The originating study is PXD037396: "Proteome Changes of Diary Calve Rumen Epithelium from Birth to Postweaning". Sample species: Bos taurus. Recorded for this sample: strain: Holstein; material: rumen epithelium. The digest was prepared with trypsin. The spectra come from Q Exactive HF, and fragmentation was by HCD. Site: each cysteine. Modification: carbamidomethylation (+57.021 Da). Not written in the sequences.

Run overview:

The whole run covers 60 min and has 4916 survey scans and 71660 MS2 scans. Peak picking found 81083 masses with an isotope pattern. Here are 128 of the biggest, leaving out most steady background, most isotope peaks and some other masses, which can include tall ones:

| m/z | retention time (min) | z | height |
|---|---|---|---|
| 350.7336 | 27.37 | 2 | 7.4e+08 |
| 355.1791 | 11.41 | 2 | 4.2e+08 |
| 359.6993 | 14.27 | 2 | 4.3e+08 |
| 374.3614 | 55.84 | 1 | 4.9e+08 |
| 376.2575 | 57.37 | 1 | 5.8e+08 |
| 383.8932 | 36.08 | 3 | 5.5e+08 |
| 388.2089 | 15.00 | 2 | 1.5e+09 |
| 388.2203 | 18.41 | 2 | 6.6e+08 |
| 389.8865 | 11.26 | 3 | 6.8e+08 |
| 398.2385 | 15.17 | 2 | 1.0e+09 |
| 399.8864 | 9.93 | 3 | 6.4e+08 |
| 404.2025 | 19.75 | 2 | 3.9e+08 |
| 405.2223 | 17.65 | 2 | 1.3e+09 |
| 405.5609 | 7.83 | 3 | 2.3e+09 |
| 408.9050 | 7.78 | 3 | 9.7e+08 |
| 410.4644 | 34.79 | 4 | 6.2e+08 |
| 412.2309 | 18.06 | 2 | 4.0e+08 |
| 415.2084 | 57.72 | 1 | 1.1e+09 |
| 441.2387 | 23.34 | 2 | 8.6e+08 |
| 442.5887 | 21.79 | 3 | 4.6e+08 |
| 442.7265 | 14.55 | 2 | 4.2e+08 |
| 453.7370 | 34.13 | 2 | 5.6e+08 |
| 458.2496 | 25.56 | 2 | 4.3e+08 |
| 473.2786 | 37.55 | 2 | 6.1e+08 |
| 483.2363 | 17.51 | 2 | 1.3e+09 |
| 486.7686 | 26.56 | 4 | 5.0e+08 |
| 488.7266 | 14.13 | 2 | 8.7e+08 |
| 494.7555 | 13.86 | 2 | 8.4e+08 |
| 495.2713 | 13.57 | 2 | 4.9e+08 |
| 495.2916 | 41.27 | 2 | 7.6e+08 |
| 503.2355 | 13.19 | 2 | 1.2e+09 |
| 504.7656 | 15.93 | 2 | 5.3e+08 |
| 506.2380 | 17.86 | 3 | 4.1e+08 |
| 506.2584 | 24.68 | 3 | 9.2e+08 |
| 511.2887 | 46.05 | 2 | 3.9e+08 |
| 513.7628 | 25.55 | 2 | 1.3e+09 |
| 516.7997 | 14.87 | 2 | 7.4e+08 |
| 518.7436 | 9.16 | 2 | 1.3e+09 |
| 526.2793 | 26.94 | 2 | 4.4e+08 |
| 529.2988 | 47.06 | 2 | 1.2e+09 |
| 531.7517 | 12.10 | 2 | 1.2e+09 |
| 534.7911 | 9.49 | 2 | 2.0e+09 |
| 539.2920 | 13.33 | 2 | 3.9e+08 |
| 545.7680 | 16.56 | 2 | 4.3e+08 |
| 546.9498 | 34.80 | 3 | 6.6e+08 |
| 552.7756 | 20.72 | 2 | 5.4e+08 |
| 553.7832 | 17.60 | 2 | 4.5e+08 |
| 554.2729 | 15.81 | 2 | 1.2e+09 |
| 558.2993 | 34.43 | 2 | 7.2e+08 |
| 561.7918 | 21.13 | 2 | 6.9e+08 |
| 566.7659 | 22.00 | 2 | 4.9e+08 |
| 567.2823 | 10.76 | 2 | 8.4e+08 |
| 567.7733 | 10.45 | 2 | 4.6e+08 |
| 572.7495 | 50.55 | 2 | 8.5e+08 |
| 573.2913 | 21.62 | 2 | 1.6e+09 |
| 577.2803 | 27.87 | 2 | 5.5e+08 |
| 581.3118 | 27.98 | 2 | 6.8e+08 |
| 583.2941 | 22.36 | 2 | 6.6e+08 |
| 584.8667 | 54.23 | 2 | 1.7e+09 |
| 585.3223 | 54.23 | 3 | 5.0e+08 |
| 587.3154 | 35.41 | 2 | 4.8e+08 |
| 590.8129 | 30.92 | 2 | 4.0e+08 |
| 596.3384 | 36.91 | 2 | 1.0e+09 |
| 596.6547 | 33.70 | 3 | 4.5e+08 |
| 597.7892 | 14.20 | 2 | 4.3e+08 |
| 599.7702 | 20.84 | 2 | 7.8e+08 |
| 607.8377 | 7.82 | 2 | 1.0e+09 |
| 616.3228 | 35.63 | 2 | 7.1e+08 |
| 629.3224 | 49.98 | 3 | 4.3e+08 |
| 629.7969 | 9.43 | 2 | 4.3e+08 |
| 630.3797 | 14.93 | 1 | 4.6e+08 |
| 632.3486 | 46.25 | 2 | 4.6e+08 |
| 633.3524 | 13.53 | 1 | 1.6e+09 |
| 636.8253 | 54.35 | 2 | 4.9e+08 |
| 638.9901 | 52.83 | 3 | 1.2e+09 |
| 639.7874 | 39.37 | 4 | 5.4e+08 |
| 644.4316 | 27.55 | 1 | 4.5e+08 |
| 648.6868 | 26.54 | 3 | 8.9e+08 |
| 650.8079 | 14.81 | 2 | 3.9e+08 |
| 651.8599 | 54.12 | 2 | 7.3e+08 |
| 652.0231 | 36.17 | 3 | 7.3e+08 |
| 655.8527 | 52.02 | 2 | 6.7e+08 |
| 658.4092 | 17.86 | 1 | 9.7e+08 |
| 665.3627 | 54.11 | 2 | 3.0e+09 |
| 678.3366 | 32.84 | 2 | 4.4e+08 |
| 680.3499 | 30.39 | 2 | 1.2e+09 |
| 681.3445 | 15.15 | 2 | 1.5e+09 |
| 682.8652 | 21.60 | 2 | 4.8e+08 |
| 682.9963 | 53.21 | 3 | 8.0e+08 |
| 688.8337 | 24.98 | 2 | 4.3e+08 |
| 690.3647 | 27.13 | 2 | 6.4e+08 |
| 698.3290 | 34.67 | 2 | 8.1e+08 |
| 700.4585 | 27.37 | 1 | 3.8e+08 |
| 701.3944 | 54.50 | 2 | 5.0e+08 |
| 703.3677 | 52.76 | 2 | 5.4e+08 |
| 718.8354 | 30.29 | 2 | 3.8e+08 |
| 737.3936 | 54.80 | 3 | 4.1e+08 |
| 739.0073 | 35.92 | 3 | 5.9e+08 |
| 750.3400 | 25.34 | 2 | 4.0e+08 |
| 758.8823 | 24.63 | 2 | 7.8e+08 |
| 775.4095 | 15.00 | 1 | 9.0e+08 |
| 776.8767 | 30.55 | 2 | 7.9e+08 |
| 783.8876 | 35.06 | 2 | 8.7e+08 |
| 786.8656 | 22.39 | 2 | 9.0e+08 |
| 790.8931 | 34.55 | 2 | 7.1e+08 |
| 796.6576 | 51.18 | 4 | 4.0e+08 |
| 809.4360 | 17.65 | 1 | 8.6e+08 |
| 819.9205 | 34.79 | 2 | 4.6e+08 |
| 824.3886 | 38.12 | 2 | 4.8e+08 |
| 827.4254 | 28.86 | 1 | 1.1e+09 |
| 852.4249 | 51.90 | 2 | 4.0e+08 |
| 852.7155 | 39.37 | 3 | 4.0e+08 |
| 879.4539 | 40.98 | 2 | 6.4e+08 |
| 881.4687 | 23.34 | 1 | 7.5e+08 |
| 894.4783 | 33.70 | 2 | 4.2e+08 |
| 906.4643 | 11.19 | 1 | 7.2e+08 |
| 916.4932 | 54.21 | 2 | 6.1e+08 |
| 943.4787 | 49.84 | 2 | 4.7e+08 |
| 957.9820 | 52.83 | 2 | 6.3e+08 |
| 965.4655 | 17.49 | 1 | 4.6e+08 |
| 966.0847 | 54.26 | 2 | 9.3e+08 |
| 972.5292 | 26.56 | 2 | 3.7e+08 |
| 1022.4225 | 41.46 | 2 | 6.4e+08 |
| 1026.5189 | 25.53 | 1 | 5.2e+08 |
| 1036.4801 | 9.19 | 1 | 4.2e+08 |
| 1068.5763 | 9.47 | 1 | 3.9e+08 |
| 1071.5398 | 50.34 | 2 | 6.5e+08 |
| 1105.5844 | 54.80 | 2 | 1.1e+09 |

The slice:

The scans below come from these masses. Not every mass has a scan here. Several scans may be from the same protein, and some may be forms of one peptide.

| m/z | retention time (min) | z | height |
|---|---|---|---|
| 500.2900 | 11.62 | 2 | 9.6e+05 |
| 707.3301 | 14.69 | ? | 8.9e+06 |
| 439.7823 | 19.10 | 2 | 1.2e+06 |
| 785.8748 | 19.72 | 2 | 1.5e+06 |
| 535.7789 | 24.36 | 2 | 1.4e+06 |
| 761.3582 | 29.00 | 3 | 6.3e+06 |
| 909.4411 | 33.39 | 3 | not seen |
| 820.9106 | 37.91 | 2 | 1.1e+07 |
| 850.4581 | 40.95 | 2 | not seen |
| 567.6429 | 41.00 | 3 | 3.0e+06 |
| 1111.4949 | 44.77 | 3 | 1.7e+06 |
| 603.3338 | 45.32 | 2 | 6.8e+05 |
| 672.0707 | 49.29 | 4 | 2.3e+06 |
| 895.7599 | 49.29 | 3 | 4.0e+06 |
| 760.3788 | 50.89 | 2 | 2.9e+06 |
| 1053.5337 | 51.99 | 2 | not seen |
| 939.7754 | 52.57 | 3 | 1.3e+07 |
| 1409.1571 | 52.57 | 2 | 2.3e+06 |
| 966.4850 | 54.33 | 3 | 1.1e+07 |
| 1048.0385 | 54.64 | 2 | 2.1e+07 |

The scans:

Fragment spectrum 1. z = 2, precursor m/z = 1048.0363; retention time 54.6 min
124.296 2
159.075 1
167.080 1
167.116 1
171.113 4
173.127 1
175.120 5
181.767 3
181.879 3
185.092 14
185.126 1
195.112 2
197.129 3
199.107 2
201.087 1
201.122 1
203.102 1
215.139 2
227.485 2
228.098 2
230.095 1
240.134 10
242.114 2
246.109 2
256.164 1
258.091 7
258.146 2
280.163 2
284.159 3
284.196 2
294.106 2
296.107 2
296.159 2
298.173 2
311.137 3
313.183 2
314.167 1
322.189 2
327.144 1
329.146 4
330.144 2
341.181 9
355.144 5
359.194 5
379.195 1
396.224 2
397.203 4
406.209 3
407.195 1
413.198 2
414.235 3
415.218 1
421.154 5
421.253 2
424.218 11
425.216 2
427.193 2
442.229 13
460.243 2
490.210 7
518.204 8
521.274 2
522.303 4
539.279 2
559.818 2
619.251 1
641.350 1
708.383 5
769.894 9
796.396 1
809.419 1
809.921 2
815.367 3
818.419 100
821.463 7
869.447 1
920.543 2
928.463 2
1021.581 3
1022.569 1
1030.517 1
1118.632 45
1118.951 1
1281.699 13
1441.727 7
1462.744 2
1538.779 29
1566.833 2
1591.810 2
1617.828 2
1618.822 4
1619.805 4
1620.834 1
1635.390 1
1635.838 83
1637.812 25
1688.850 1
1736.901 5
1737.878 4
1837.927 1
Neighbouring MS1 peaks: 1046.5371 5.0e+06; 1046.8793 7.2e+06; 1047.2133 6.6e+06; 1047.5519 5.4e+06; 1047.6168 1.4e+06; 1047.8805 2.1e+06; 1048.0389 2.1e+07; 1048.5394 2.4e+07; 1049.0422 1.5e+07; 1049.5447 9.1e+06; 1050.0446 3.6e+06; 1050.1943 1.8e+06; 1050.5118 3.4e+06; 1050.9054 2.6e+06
Annotation: y1 +R = 175.12, y2 +F = 322.19, y3 +V = 421.25, y4 +T = 522.30, y5 +W = 708.38, y6 +L = 821.46, y7 +V = 920.54, y8 +T = 1021.58, y9 +P = 1118.63, y9^2 = 559.82, y10 +Y = 1281.70, y10^2 = 641.35, y11 +C = 1441.73, y12 +P = 1538.78, y12^2 = 769.89, y13 +P = 1635.84, y13^2 = 818.42, y14 +T = 1736.90, y15 +T = 1837.93, b3 +GSL = 258.15, b4 +T = 359.19, b5 +T = 460.24, y13-H2O = 1617.83, y13-NH3 = 1618.82, y13-H2O^2 = 809.42, y13-NH3^2 = 809.92, b3-H2O = 240.13, b4-H2O = 341.18, b5-H2O = 442.23, b6-H2O = 539.28, int PP-CO = 167.12, int TP-CO = 171.11, int SL-CO = 173.13, int TT-H2O = 185.09, int PP = 195.11, int LT-H2O = 197.13, int TP = 199.11, int SL = 201.12, int TT = 203.10, int LT = 215.14, int PC-CO = 230.10, int PC = 258.09, int TPP = 296.16, int PPC = 355.14, int PCY = 421.15, int PPCY = 518.20, int PCYPT = 619.25
First choice: GSLTTPPCYPTVLWTVFR, confident
Protein: Carbonic anhydrase (CA12, F1MPL2)

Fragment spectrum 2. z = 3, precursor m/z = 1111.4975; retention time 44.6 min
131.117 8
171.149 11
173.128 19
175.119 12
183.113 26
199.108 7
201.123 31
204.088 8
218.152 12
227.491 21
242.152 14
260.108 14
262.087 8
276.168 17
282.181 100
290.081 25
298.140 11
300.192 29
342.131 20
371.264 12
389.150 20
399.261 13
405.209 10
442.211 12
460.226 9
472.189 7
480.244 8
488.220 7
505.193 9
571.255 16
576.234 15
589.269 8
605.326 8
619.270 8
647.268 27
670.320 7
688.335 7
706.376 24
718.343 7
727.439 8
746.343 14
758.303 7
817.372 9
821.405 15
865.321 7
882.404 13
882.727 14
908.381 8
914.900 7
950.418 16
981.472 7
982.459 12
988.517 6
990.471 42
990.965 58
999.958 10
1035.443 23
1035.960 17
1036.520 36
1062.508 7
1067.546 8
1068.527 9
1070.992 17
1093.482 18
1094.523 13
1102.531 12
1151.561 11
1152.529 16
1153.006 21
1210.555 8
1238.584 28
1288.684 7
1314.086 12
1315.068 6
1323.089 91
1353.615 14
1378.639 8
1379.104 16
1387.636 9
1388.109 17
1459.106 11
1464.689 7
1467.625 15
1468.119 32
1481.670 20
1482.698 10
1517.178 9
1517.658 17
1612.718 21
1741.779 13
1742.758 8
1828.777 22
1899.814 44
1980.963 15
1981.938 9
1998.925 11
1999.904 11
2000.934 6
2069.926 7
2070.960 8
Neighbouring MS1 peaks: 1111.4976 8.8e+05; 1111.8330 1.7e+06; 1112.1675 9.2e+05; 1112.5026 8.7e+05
Annotation: y1 +R = 175.12, y2 +T = 276.17, y3 +E = 405.21, y5 +SL = 605.33, y6 +T = 706.38, y7 +D = 821.41, y9 +SK = 1036.52, y10 +D = 1151.56, y11 +S = 1238.58, y12 +D = 1353.62, y13 +Q = 1481.67, y14 +M = 1612.72, y15 +E = 1741.78, y16 +S = 1828.78, y16^2 = 914.90, y17 +A = 1899.81, y17^2 = 950.42, y18 +V = 1998.93, y18^2 = 999.96, y19 +A = 2069.93, y20^2 +A = 1070.99, y21^2 +Y = 1152.53, y24^2 +PED = 1323.09, y26^2 +CE = 1467.63, y27^2 +V = 1517.18, b2 +VT = 201.12, b3 +V = 300.19, b4 +V = 399.26, b6 +CE = 688.34, y24-H2O^2 = 1314.09, y25-NH3^2 = 1379.10, y26-NH3^2 = 1459.11, b2-H2O = 183.11, b3-H2O = 282.18, b6-H2O = 670.32, a2 = 173.13, a4 = 371.26, int AAV = 242.15, int VC = 260.11, int CE-CO = 262.09, int CE = 290.08, int PED = 342.13, int VCE = 389.15, int TVVC = 460.23, int VVCE = 488.22, int PEDY = 505.19, int PEDYA = 576.23, int PEDYAA = 647.27, y26^2 M+1 = 1468.12
First choice: VTVVCEPEDYAAVASEMQDSDSKDTSLETR, confident
Protein: Bifunctional purine biosynthesis protein ATIC (ATIC, Q0VCK0)

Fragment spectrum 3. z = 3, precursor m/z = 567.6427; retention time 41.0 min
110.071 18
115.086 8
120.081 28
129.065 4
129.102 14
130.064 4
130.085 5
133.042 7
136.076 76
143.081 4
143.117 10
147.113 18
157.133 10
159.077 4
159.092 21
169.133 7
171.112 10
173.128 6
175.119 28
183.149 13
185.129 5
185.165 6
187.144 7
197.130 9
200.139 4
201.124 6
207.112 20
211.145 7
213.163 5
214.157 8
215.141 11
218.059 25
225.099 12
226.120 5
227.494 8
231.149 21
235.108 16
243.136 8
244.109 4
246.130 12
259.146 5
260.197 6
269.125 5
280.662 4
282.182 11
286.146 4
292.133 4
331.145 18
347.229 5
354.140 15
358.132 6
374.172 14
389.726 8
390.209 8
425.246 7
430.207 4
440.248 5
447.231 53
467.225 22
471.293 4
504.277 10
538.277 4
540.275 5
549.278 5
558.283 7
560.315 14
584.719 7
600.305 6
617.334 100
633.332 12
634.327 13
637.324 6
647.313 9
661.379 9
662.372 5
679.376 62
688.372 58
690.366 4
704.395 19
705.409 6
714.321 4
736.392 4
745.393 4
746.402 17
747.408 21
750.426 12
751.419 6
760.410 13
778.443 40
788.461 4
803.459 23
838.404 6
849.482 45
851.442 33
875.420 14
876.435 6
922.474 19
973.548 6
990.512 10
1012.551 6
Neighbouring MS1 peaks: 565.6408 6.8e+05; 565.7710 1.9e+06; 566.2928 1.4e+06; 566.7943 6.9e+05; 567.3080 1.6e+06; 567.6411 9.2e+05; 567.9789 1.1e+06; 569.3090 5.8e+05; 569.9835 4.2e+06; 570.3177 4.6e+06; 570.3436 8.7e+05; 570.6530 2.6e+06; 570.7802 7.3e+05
Annotation: y1 +R = 175.12, y3 +SQ = 390.21, y4 +G = 447.23, y5 +L = 560.32, y5^2 = 280.66, y6 +G = 617.33, y7 +A = 688.37, y8 +Y = 851.44, y9 +A = 922.47, b2 +SH = 225.10, b3 +E = 354.14, b4 +I = 467.23, b6 +VL = 679.38, b7 +V = 778.44, b7^2 = 389.73, b8 +A = 849.48, b8^2 = 425.25, b9 +Y = 1012.55, y4-NH3 = 430.21, y6-NH3 = 600.31, b14-H2O^2 = 690.37, int AG = 129.07, int VA-CO = 143.12, int VA = 171.11, int AY-CO = 207.11, int EI-CO = 215.14, int AY = 235.11, int EI = 243.14, imm. H = 110.07, imm. Y = 136.08
First choice: SHEIVLVAYAGLGSQR as its M+1 isotope, confident
Protein: NADP-dependent oxidoreductase domain-containing protein (LOC785762, A0AAA9SLB5)

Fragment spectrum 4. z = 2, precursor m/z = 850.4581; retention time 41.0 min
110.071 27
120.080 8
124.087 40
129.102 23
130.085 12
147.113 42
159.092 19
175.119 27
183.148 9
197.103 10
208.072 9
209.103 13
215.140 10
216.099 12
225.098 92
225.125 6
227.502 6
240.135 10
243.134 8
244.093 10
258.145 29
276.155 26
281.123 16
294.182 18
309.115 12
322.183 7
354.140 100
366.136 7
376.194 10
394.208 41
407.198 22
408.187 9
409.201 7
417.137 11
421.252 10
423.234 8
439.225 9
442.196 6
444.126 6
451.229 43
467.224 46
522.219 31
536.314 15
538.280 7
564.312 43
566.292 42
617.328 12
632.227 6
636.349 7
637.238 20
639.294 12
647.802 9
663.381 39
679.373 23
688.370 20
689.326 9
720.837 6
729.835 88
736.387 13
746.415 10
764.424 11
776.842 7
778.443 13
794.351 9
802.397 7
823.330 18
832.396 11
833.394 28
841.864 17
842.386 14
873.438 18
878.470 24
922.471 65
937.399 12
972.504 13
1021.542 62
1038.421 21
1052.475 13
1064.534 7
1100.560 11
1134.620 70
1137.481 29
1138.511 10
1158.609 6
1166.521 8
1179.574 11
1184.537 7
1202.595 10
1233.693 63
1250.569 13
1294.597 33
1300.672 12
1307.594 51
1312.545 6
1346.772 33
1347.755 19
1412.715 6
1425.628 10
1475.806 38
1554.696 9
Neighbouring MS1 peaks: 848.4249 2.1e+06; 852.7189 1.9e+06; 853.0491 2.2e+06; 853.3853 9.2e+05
Annotation: y1 +R = 175.12, y6 = 617.33, y7 +A = 688.37, y9 +AY = 922.47, y10 +V = 1021.54, y11 +L = 1134.62, y12 +V = 1233.69, y13 +I = 1346.77, y14 +E = 1475.81, b2 +SH = 225.10, b3 +E = 354.14, b4 +I = 467.22, b5 +V = 566.29, b6 +L = 679.37, b7 +V = 778.44, a2 = 197.10, a4 = 439.23, int LGS-H2O = 240.14, int LGS = 258.15, imm. H = 110.07
First choice: SHEIVLVAYAGLGSQR, confident
Protein: NADP-dependent oxidoreductase domain-containing protein (LOC785762, A0AAA9SLB5)

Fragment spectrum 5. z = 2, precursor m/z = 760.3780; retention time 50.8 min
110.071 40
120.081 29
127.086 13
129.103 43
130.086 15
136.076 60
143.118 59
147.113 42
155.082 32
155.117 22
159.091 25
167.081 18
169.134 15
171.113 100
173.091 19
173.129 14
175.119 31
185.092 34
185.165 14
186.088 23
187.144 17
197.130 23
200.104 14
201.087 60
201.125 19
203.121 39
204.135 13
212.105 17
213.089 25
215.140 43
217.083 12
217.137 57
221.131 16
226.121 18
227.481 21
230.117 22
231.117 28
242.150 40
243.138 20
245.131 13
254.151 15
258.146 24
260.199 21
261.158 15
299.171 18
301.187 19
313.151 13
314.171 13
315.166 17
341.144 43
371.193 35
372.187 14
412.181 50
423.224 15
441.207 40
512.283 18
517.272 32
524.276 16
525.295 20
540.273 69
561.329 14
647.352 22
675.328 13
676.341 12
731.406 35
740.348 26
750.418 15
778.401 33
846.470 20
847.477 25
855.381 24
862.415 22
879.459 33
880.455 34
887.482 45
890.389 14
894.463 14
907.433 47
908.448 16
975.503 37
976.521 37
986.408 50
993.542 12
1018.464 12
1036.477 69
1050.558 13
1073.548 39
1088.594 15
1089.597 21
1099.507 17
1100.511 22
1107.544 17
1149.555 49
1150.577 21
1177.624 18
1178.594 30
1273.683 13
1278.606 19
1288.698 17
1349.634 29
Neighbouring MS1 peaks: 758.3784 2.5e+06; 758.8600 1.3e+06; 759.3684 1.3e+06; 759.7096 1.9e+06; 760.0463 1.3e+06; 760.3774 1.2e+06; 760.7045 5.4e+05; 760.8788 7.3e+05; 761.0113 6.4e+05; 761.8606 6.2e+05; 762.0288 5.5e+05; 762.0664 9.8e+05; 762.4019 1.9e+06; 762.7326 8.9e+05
Annotation: y1 +K = 147.11, y2 +L = 260.20, y5 +CNI = 647.35, y6 +M = 778.40, y7 +E = 907.43, y8 +E = 1036.48, y9 +I = 1149.56, y10 +E = 1278.61, y11 +A = 1349.63, y11^2 = 675.33, b2 +AV = 171.11, b3 +A = 242.15, b4 +E = 371.19, y1-H2O = 129.10, y1-NH3 = 130.09, y8-H2O = 1018.46, b8-H2O = 855.38, a2 = 143.12, int AEI = 314.17
First choice: AVAEIEEMCNILK, confident
Protein: Glycine amidinotransferase, mitochondrial (GATM, Q2HJ74)
Likely co-fragmented peptide: TTTHVPLELGQIMDSETFEK [z=3] - y3 = 423.22, b4 = 441.21, y4 = 524.28, y6 = 740.35, b7 = 750.42, b8 = 879.46, y8 = 986.41, b11 = 1177.62

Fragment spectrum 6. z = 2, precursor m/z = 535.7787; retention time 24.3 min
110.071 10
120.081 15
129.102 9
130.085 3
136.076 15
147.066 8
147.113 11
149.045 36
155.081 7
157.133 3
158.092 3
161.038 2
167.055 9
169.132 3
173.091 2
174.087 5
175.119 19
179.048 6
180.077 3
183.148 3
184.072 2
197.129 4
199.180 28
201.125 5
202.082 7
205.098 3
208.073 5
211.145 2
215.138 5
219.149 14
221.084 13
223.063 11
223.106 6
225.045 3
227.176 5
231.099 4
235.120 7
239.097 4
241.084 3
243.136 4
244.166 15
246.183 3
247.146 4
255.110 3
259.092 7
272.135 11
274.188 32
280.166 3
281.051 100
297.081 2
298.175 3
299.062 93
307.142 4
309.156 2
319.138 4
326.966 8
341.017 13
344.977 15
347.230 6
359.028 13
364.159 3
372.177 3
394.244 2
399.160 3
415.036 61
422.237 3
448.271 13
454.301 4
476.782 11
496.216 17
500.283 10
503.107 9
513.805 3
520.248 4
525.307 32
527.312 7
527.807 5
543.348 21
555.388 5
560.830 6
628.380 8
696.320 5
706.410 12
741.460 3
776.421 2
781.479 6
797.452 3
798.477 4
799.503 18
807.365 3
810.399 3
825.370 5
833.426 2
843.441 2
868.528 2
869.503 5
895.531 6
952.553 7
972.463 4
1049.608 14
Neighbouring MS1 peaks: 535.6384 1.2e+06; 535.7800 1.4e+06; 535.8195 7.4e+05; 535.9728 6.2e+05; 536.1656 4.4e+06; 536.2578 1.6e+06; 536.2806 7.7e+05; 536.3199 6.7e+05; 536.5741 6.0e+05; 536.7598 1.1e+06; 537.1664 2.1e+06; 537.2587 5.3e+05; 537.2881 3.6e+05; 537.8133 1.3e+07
Annotation: y1 +K = 147.11, y2 +V = 246.18, y3 +T = 347.23, y5 +PV = 543.35, y6 +Y = 706.41, b3 +GGS = 202.08, b8 = 825.37, y1-H2O = 129.10, y1-NH3 = 130.09, b3-H2O = 184.07, b8-H2O = 807.37, a3 = 174.09, imm. Y = 136.08
First choice: GGSYYPVTVK, fairly confident
Protein: Methylcrotonoyl-CoA carboxylase beta chain, mitochondrial (MCCC2, E1BPP6)
Likely co-fragmented peptide: IIEEAPGPGIKPEVR [z=3] - y1 = 175.12, b2 = 227.18, y2 = 274.19, y4 = 500.28, y5 = 628.38, y6 = 741.46, y7 = 798.48, y8 = 895.53, y9 = 952.55, y10 = 1049.61

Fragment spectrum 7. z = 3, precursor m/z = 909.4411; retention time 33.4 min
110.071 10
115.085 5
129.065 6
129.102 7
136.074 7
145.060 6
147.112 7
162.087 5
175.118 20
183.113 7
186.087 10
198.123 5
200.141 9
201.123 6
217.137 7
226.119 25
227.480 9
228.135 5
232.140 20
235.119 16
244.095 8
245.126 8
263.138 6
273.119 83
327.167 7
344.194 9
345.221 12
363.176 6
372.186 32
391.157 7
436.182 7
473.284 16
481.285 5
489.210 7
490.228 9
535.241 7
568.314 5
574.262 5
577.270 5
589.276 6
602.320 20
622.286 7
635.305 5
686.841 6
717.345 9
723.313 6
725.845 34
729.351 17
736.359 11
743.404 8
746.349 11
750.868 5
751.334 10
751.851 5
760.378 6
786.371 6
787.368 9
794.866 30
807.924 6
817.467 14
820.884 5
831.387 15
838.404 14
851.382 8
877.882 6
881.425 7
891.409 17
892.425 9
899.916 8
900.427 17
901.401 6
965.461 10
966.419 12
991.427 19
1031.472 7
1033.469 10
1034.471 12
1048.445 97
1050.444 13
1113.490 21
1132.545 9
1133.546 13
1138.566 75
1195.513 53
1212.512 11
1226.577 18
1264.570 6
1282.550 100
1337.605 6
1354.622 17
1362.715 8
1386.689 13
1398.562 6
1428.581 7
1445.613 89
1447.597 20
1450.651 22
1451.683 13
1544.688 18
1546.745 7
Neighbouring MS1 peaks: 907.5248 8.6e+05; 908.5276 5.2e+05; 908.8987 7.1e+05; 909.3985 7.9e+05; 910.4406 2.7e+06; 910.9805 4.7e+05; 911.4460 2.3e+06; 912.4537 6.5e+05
Annotation: y1 +R = 175.12, y6 = 635.31, y7 +T = 736.36, y8 +D = 851.38, y9 +D = 966.42, y10 +F = 1113.49, y11 +L = 1226.58, y12 +Q = 1354.62, y13^2 +H = 746.35, y14^2 +P = 794.87, b11 = 1138.57, b13^2 +PH = 686.84, b14^2 +Q = 750.87, b21^2 = 1133.55, y2-NH3 = 245.13, y12-NH3 = 1337.61, y14-NH3^2 = 786.37, imm. H = 110.07
First choice: RVPVSQPGMADPHQLFDDTSSAQSR, fairly confident
Protein: Protein YIF1 (YIF1B, A0A3Q1MRZ8)
Likely co-fragmented peptide: SGQVYSFGCNDEGALGR [z=2] - b2 = 145.06, y2 = 232.14, b3 = 273.12, y3 = 345.22, b4 = 372.19, y5 = 473.28, y6 = 602.32, b6 = 622.29, y9 = 991.43, y10 = 1048.45, y11 = 1195.51, y12 = 1282.55, y13 = 1445.61

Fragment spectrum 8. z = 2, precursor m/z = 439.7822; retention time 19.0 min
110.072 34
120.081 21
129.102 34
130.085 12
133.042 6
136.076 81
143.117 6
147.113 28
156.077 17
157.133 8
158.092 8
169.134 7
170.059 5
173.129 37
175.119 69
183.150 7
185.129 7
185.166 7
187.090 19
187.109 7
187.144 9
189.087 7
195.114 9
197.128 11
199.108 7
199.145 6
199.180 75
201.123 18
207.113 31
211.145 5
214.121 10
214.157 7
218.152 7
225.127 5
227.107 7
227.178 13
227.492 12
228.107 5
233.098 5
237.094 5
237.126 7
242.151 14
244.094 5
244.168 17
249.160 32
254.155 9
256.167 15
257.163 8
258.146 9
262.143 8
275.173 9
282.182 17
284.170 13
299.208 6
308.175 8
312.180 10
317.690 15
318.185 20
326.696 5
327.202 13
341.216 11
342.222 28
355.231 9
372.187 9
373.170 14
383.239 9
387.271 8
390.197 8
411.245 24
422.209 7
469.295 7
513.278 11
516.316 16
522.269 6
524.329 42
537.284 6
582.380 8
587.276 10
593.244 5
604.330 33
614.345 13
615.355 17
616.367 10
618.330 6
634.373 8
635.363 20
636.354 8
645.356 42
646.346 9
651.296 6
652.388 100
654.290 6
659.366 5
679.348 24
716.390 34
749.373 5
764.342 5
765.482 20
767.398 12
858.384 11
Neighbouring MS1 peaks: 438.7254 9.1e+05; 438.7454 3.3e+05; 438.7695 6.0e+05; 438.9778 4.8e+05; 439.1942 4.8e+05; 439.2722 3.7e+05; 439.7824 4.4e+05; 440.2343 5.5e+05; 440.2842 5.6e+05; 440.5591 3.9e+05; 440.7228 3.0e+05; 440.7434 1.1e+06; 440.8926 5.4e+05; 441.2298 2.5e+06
Annotation: y1 +R = 175.12, y2 +H = 312.18, y3 +V = 411.25, y4 +L = 524.33, y5 +Q = 652.39, y5^2 = 326.70, y6 +I = 765.48, y6^2 = 383.24, b2 +II = 227.18, b3 +Q = 355.23, y1-NH3 = 158.09, y4-NH3^2 = 254.16, y5-NH3 = 635.36, y5-NH3^2 = 318.19, a2 = 199.18, int QLV = 341.22, imm. H = 110.07
First choice: IIQLVHR, confident
Protein: Diphosphomevalonate decarboxylase (MVD, Q0P570)

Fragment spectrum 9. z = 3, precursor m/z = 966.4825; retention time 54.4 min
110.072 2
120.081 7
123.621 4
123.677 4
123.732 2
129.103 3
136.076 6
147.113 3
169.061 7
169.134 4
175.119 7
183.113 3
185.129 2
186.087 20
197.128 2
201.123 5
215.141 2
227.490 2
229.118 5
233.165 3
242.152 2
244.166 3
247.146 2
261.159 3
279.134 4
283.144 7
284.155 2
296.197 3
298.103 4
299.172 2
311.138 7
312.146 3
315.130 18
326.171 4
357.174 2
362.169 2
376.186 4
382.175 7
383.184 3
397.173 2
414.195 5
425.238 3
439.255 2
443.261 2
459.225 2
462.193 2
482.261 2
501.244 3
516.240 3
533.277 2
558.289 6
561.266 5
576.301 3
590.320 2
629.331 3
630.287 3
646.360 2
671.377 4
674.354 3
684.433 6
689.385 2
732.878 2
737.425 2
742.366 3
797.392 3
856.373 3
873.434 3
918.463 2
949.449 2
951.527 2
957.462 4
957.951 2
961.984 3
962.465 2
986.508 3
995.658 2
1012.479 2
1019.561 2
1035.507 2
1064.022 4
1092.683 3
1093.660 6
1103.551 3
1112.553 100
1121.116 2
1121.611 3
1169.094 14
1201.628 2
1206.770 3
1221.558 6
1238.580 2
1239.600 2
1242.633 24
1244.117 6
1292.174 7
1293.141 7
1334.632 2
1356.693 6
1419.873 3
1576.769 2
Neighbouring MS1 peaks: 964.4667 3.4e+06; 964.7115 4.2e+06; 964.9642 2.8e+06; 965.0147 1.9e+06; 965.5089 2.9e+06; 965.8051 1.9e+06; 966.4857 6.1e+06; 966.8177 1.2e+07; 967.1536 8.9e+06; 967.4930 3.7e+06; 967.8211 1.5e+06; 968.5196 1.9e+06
Annotation: y1 +R = 175.12, y3 +YY = 501.24, y4 +E = 630.29, y6 +PE = 856.37, y7 +R = 1012.48, y9 +PE = 1238.58, y11^2 +LL = 732.88, y12^2 +E = 797.39, y14^2 +IE = 918.46, y15^2 +S = 961.98, y16^2 +F = 1035.51, y17^2 +G = 1064.02, y18^2 +P = 1112.55, y19^2 +I = 1169.09, y20^2 +F = 1242.63, y21^2 +V = 1292.17, y22^2 +E = 1356.69, b2 +GQ = 186.09, b3 +E = 315.13, b4 +V = 414.20, b5 +F = 561.27, b6 +I = 674.35, y9-NH3 = 1221.56, y10-NH3 = 1334.63, y12-NH3 = 1576.77, y18-H2O^2 = 1103.55, b2-NH3 = 169.06, b3-NH3 = 298.10, b4-NH3 = 397.17, a6 = 646.36, int SI-H2O = 183.11, int SI = 201.12, int EV = 229.12, int FI-CO = 233.17, int VF = 247.15, int FI = 261.16, int EVF = 376.19, imm. F = 120.08, imm. Y = 136.08
First choice: GQEVFIPGFSIEELLPERPEEYYR, confident
Protein: Carbonic anhydrase (CA12, F1MPL2)

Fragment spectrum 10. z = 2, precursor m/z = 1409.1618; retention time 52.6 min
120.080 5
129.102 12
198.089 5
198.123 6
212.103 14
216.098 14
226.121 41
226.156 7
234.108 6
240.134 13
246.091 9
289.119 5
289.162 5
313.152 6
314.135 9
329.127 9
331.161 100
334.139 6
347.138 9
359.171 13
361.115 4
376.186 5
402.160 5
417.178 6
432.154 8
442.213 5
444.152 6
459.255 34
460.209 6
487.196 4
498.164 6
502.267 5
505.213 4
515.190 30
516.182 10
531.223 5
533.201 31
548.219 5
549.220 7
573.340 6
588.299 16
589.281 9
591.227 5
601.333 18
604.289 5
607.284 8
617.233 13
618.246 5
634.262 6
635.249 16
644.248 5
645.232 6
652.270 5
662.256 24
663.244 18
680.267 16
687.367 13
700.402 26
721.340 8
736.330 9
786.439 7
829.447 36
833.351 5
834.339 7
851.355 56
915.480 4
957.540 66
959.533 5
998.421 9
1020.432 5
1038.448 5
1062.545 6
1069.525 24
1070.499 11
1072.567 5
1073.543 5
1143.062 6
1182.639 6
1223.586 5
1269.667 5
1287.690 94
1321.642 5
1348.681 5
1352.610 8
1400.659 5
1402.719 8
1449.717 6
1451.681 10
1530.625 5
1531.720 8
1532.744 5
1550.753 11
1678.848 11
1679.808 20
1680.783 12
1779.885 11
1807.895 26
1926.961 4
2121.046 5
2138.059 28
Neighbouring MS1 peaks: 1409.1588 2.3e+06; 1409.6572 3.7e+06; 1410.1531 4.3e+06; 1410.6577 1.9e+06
Annotation: y2 +QS = 234.11, y3 +P = 331.16, y4 +K = 459.26, y5 +E = 588.30, y6 +V = 687.37, y7 +V = 786.44, y8 +E = 915.48, y9 +F = 1062.55, y11 +PK = 1287.69, y12 +D = 1402.72, y14 +FE = 1678.85, y15 +T = 1779.89, y16 +F = 1926.96, y18 +PN = 2138.06, y18^2 = 1069.53, y19^2 +F = 1143.06, b4 = 432.15, b5 +T = 533.20, b6 +F = 680.27, b9 +PNF = 1038.45, b13 = 1530.63, y2-H2O = 216.10, y3-H2O = 313.15, y3-NH3 = 314.14, y11-H2O = 1269.67, y18-NH3 = 2121.05, b5-H2O = 515.19, b5-NH3 = 516.18, b6-H2O = 662.26, b6-NH3 = 663.24, b9-H2O = 1020.43, p-NH3^2 = 1400.66, int PQ-CO = 198.12, int PN = 212.10, int PQ = 226.12, int PK = 226.16, int MN = 246.09, int MNT-H2O = 329.13, int MNT = 347.14, int FPN = 359.17, int DMN = 361.12, int FEV = 376.19, int PKFE = 502.27, int PKFEV = 601.33, int PNFTF = 607.28, int PKFEVV = 700.40, int PNFTFE = 736.33, imm. F = 120.08
First choice: ADMNTFPNFTFEDPKFEVVEKPQS, confident
Protein: ATP synthase peripheral stalk subunit F6, mitochondrial (ATP5PF, P02721)

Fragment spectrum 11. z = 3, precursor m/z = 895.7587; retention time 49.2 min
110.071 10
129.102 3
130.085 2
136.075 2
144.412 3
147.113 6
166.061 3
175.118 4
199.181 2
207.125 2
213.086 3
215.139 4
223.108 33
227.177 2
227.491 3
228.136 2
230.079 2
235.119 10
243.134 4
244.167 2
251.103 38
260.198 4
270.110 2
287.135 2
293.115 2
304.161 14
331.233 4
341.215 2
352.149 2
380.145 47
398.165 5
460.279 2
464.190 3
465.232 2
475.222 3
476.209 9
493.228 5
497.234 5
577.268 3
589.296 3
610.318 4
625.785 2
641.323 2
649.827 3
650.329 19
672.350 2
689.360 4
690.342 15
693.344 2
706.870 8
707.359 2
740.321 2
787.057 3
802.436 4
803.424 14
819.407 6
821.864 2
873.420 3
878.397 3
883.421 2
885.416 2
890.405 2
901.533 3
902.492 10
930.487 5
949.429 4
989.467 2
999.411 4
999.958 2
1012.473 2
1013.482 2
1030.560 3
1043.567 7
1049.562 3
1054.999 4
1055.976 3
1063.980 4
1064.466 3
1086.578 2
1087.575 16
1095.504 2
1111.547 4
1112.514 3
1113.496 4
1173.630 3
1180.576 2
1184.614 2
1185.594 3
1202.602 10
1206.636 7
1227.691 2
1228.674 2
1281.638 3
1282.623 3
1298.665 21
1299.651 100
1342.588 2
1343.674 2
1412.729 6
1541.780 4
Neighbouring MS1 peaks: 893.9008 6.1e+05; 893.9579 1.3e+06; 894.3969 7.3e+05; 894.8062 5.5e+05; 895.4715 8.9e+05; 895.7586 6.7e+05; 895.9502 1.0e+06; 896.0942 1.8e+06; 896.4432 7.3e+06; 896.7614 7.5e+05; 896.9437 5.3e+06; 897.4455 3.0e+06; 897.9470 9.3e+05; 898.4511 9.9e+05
Annotation: y1 +K = 147.11, y2 +I = 260.20, y3 +A = 331.23, y4 +E = 460.28, y8 = 930.49, y9 +L = 1043.57, y10 +Y = 1206.64, y11 +H = 1343.67, y11^2 = 672.35, y17^2 = 1055.00, y18^2 +L = 1111.55, y19^3 +H = 787.06, y20^3 +P = 819.41, b2 +ND = 230.08, b4 +PH = 464.19, b5 +L = 577.27, b8 +CDF = 999.41, b11 +IET = 1342.59, b12^2 +H = 740.32, b13^2 +Y = 821.86, b14^2 +L = 878.40, b17^2 +NEQ = 1063.98, b18^2 +V = 1113.50, y1-H2O = 129.10, y1-NH3 = 130.09, imm. H = 110.07, imm. Y = 136.08
First choice: NDPHLCDFIETHYLNEQVEAIK, fairly confident
Protein: Ferritin heavy chain (FTH1, O46414)

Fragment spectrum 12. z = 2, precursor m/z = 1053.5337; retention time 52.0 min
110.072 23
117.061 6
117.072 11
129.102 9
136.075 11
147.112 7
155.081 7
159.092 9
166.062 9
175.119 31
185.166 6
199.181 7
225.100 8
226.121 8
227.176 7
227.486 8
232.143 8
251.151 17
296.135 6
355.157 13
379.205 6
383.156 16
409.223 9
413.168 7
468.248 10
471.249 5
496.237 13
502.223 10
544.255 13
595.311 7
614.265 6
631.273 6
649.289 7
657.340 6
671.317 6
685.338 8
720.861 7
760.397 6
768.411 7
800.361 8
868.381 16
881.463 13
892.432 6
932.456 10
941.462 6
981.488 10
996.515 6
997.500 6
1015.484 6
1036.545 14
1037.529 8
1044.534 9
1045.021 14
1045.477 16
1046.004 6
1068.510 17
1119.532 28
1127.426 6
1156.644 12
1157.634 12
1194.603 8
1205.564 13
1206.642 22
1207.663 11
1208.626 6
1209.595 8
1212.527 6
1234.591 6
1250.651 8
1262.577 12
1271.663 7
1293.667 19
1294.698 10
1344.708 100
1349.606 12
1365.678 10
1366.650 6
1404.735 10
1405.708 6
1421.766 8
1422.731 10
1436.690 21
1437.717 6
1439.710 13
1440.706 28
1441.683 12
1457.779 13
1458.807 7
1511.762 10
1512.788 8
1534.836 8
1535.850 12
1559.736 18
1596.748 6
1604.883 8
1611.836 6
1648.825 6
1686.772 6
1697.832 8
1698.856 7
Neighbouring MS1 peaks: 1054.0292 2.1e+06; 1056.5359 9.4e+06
Annotation: y1 +R = 175.12, y6 = 768.41, y8 +DL = 996.52, y10 +PI = 1206.64, y11 +S = 1293.67, y12 +Q = 1421.77, y13 +L = 1534.84, y16^2 +GGL = 881.46, b7 = 685.34, y10-NH3^2 = 595.31, y12-NH3 = 1404.74, a7 = 657.34, p-H2O^2 = 1044.53, p-NH3^2 = 1045.02, imm. H = 110.07, y13 M+1 = 1535.85
First choice: PSCGGLLQSPIDLHDDILR, fairly confident
Protein: Carbonic anhydrase (CA12, F1MPL2)

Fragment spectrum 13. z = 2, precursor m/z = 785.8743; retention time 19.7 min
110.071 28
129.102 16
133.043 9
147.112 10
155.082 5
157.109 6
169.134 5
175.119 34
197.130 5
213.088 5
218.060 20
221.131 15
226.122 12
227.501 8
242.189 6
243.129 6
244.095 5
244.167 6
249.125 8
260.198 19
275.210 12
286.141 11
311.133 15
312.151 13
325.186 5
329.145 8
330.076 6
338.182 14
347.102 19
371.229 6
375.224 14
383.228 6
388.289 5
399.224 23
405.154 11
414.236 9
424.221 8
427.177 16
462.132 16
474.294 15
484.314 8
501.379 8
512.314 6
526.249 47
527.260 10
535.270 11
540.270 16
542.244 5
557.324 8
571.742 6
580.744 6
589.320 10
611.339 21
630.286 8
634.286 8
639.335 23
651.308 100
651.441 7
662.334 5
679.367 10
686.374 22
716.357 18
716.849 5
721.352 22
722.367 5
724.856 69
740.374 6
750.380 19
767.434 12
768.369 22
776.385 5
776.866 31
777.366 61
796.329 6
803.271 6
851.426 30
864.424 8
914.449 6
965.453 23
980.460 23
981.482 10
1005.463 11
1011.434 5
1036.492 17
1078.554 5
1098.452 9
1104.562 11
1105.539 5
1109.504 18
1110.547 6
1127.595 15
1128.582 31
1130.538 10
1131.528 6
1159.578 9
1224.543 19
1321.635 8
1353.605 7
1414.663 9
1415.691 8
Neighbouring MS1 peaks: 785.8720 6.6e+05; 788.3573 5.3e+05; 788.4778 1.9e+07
Annotation: y1 +R = 175.12, y4 +ICS = 535.27, y8 = 1005.46, y9 +V = 1104.56, y11 +M[Oxidation]Y = 1414.66, b5 = 679.37, b8 +NNE = 1036.49, y1-H2O = 157.11, y3-NH3 = 405.15, b2-H2O = 286.14, b5-NH3 = 662.33, b6-NH3 = 776.39, p-H2O^2 = 776.87, p-NH3^2 = 777.37, imm. C(cam) = 133.04
First choice: RM[Oxidation]YVINNEICSR, confident
Protein: Microfibrillar-associated protein 5 (MFAP5, Q28022)

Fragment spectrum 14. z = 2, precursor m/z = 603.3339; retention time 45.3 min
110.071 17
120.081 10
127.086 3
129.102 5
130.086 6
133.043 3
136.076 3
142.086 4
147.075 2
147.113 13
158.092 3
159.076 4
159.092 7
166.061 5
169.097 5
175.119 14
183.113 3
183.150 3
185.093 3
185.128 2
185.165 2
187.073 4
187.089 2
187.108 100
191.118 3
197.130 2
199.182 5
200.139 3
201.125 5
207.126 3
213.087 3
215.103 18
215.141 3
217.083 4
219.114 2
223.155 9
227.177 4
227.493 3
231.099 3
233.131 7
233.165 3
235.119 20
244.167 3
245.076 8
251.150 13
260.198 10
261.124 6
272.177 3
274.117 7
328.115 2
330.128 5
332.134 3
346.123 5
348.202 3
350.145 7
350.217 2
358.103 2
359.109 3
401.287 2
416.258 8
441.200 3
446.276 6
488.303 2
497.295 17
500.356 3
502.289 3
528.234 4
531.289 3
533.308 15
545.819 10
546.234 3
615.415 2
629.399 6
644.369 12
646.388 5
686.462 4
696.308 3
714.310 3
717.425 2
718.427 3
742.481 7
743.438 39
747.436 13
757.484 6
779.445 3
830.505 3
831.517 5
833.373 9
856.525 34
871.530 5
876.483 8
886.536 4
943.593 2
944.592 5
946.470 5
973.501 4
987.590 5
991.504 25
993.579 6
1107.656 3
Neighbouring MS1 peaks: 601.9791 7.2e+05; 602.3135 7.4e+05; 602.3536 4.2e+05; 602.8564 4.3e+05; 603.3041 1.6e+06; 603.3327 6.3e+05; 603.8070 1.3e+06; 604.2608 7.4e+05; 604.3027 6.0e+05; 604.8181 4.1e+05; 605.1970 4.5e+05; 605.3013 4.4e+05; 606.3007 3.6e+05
Annotation: y1 +K = 147.11, y2 +L = 260.20, y4 +CI = 533.31, y5 +I = 646.39, y6 +A = 717.43, b7 = 833.37, b8 +I = 946.47, y1-H2O = 129.10, y1-NH3 = 130.09, a2 = 185.17, imm. C(cam) = 133.04
First choice: LVM[Oxidation]EAICILK, fairly confident
Protein: Dynein axonemal heavy chain 7 (DNAH7, F1N5R7)

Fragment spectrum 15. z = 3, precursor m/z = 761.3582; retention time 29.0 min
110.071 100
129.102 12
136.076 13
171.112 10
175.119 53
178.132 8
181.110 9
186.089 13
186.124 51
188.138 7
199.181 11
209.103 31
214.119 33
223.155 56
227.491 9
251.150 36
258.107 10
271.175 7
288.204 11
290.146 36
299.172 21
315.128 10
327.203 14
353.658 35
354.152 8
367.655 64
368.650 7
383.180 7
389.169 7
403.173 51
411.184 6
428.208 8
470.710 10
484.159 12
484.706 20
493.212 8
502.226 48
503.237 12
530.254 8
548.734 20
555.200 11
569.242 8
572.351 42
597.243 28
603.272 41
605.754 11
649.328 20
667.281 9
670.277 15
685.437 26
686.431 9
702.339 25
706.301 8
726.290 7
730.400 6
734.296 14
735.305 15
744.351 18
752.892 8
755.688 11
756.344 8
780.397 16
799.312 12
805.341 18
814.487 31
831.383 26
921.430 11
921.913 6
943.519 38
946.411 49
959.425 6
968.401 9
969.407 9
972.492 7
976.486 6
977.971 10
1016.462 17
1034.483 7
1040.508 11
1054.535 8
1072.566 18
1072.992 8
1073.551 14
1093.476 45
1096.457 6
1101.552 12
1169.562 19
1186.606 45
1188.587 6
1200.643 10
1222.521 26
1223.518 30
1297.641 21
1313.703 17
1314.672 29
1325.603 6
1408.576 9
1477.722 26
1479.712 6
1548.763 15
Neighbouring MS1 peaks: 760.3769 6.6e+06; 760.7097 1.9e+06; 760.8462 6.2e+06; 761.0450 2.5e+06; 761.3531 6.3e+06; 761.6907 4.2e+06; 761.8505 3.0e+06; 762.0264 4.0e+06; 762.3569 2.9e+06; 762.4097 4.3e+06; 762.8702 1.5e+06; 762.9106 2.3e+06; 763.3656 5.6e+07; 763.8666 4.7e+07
Annotation: y1 +R = 175.12, y2 +I = 288.20, y5 +GQV = 572.35, y6 +I = 685.44, y7 +E = 814.49, y8 +E = 943.52, y9 +E = 1072.57, y10 +N = 1186.61, y11 +Q = 1314.67, y12 +Y = 1477.72, y13 +A = 1548.76, y17^2 = 1016.46, y18^2 +I = 1072.99, b2 +HI = 251.15, b5 +DCA = 597.24, b6 +H = 734.30, b6^2 = 367.66, b7 +A = 805.34, b7^2 = 403.17, b8 +Y = 968.40, b8^2 = 484.71, b9 +Q = 1096.46, b9^2 = 548.73, b10^2 +N = 605.75, b11^2 +E = 670.28, b13^2 +EE = 799.31, y2-NH3 = 271.18, y11-NH3 = 1297.64, y11-NH3^2 = 649.33, b12-NH3^2 = 726.29, a2 = 223.16, p-NH3^3 = 755.69, int AH-CO = 181.11, int AH = 209.10, int DCAH = 484.16, imm. H = 110.07, imm. Y = 136.08, b8 M+1 = 969.41
First choice: HIDCAHAYQNEEEIGQVIR, confident
Protein: NADP-dependent oxidoreductase domain-containing protein (LOC785762, A0AAA9SLB5)
Likely co-fragmented peptide: LGQEFDEVTPDDR [z=2] - b2 = 171.11, y2 = 290.15, b3 = 299.17, y4 = 502.23, y5 = 603.27, y6 = 702.34, y7 = 831.38, y8 = 946.41, y9 = 1093.48, y10 = 1222.52

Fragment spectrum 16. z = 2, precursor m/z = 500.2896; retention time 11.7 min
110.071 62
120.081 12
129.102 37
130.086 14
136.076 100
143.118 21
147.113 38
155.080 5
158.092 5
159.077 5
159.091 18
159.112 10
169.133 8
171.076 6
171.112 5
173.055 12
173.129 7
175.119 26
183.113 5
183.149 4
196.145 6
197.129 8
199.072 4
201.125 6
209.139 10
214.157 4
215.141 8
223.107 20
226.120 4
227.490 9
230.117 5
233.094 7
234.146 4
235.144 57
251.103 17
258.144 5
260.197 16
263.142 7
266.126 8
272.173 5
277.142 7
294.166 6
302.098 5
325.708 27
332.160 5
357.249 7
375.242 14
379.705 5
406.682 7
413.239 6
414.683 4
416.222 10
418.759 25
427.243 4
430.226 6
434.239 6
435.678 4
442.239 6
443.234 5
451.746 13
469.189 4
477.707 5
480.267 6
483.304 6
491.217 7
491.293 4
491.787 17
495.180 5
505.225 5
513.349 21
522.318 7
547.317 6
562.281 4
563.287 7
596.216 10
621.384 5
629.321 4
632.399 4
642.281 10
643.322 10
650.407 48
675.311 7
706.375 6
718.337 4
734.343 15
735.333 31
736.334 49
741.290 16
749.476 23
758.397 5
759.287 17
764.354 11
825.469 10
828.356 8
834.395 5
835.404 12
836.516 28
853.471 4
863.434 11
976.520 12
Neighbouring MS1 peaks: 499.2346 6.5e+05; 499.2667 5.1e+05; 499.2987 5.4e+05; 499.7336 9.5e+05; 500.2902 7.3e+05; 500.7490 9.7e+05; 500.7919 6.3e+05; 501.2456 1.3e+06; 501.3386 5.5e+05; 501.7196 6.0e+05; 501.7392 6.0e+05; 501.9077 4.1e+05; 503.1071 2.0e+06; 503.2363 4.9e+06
Annotation: y1 +K = 147.11, y2 +I = 260.20, y3 +P = 357.25, y4 +R = 513.35, y5 +H = 650.41, y5^2 = 325.71, y6 +V = 749.48, y6^2 = 375.24, y7 +S = 836.52, y7^2 = 418.76, b2 +YS = 251.10, b5 +VHR = 643.32, b7 +PI = 853.47, b7^2 = 427.24, y1-H2O = 129.10, y1-NH3 = 130.09, b2-H2O = 233.09, b3-H2O = 332.16, a2 = 223.11, a7 = 825.47, p-H2O^2 = 491.29, int SVHR = 480.27, imm. H = 110.07, imm. Y = 136.08
First choice: YSVHRPIK, confident
Protein: Microfibrillar-associated protein 5 (MFAP5, Q28022)

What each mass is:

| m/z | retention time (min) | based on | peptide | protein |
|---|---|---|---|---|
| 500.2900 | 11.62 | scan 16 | YSVHRPIK | MFAP5 |
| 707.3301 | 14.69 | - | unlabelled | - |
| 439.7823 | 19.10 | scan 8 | IIQLVHR | MVD |
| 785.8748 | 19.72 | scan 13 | RM[Oxidation]YVINNEICSR | MFAP5 |
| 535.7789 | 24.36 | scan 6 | GGSYYPVTVK | MCCC2 |
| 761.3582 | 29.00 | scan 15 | HIDCAHAYQNEEEIGQVIR | NADP-dependent oxidoreductase domain-containing protein (A0AAA9SLB5) |
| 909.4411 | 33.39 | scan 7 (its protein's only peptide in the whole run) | RVPVSQPGMADPHQLFDDTSSAQSR | YIF1B (rests on one peptide) |
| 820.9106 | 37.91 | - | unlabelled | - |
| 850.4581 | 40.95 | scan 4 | SHEIVLVAYAGLGSQR | NADP-dependent oxidoreductase domain-containing protein (A0AAA9SLB5) |
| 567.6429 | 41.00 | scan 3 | SHEIVLVAYAGLGSQR as its M+1 isotope | NADP-dependent oxidoreductase domain-containing protein (A0AAA9SLB5) |
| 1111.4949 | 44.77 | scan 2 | VTVVCEPEDYAAVASEMQDSDSKDTSLETR | ATIC |
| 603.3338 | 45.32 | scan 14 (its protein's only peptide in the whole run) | LVM[Oxidation]EAICILK | DNAH7 (rests on one peptide) |
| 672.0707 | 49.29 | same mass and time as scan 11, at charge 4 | NDPHLCDFIETHYLNEQVEAIK | FTH1 |
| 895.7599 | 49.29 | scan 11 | NDPHLCDFIETHYLNEQVEAIK | FTH1 |
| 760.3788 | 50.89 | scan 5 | AVAEIEEMCNILK | GATM |
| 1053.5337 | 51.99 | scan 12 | PSCGGLLQSPIDLHDDILR | CA12 |
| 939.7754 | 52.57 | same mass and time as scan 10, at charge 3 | ADMNTFPNFTFEDPKFEVVEKPQS | ATP5PF |
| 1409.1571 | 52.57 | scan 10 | ADMNTFPNFTFEDPKFEVVEKPQS | ATP5PF |
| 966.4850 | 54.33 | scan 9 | GQEVFIPGFSIEELLPERPEEYYR | CA12 |
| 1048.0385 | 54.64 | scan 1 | GSLTTPPCYPTVLWTVFR | CA12 |

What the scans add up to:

- Scans 1, 9 and 12: 3 peptides of Carbonic anhydrase (CA12, F1MPL2). These scans cover residues 48-66, 197-220 and 223-240 of its 355 residues.
- Scans 3, 4 and 15: 2 peptides of NADP-dependent oxidoreductase domain-containing protein (LOC785762, A0AAA9SLB5). These scans cover residues 48-66 and 208-223 of its 310 residues.
- Scans 13 and 16: 2 peptides of Microfibrillar-associated protein 5 (MFAP5, Q28022). These scans cover residues 92-99 and 112-123 of its 170 residues.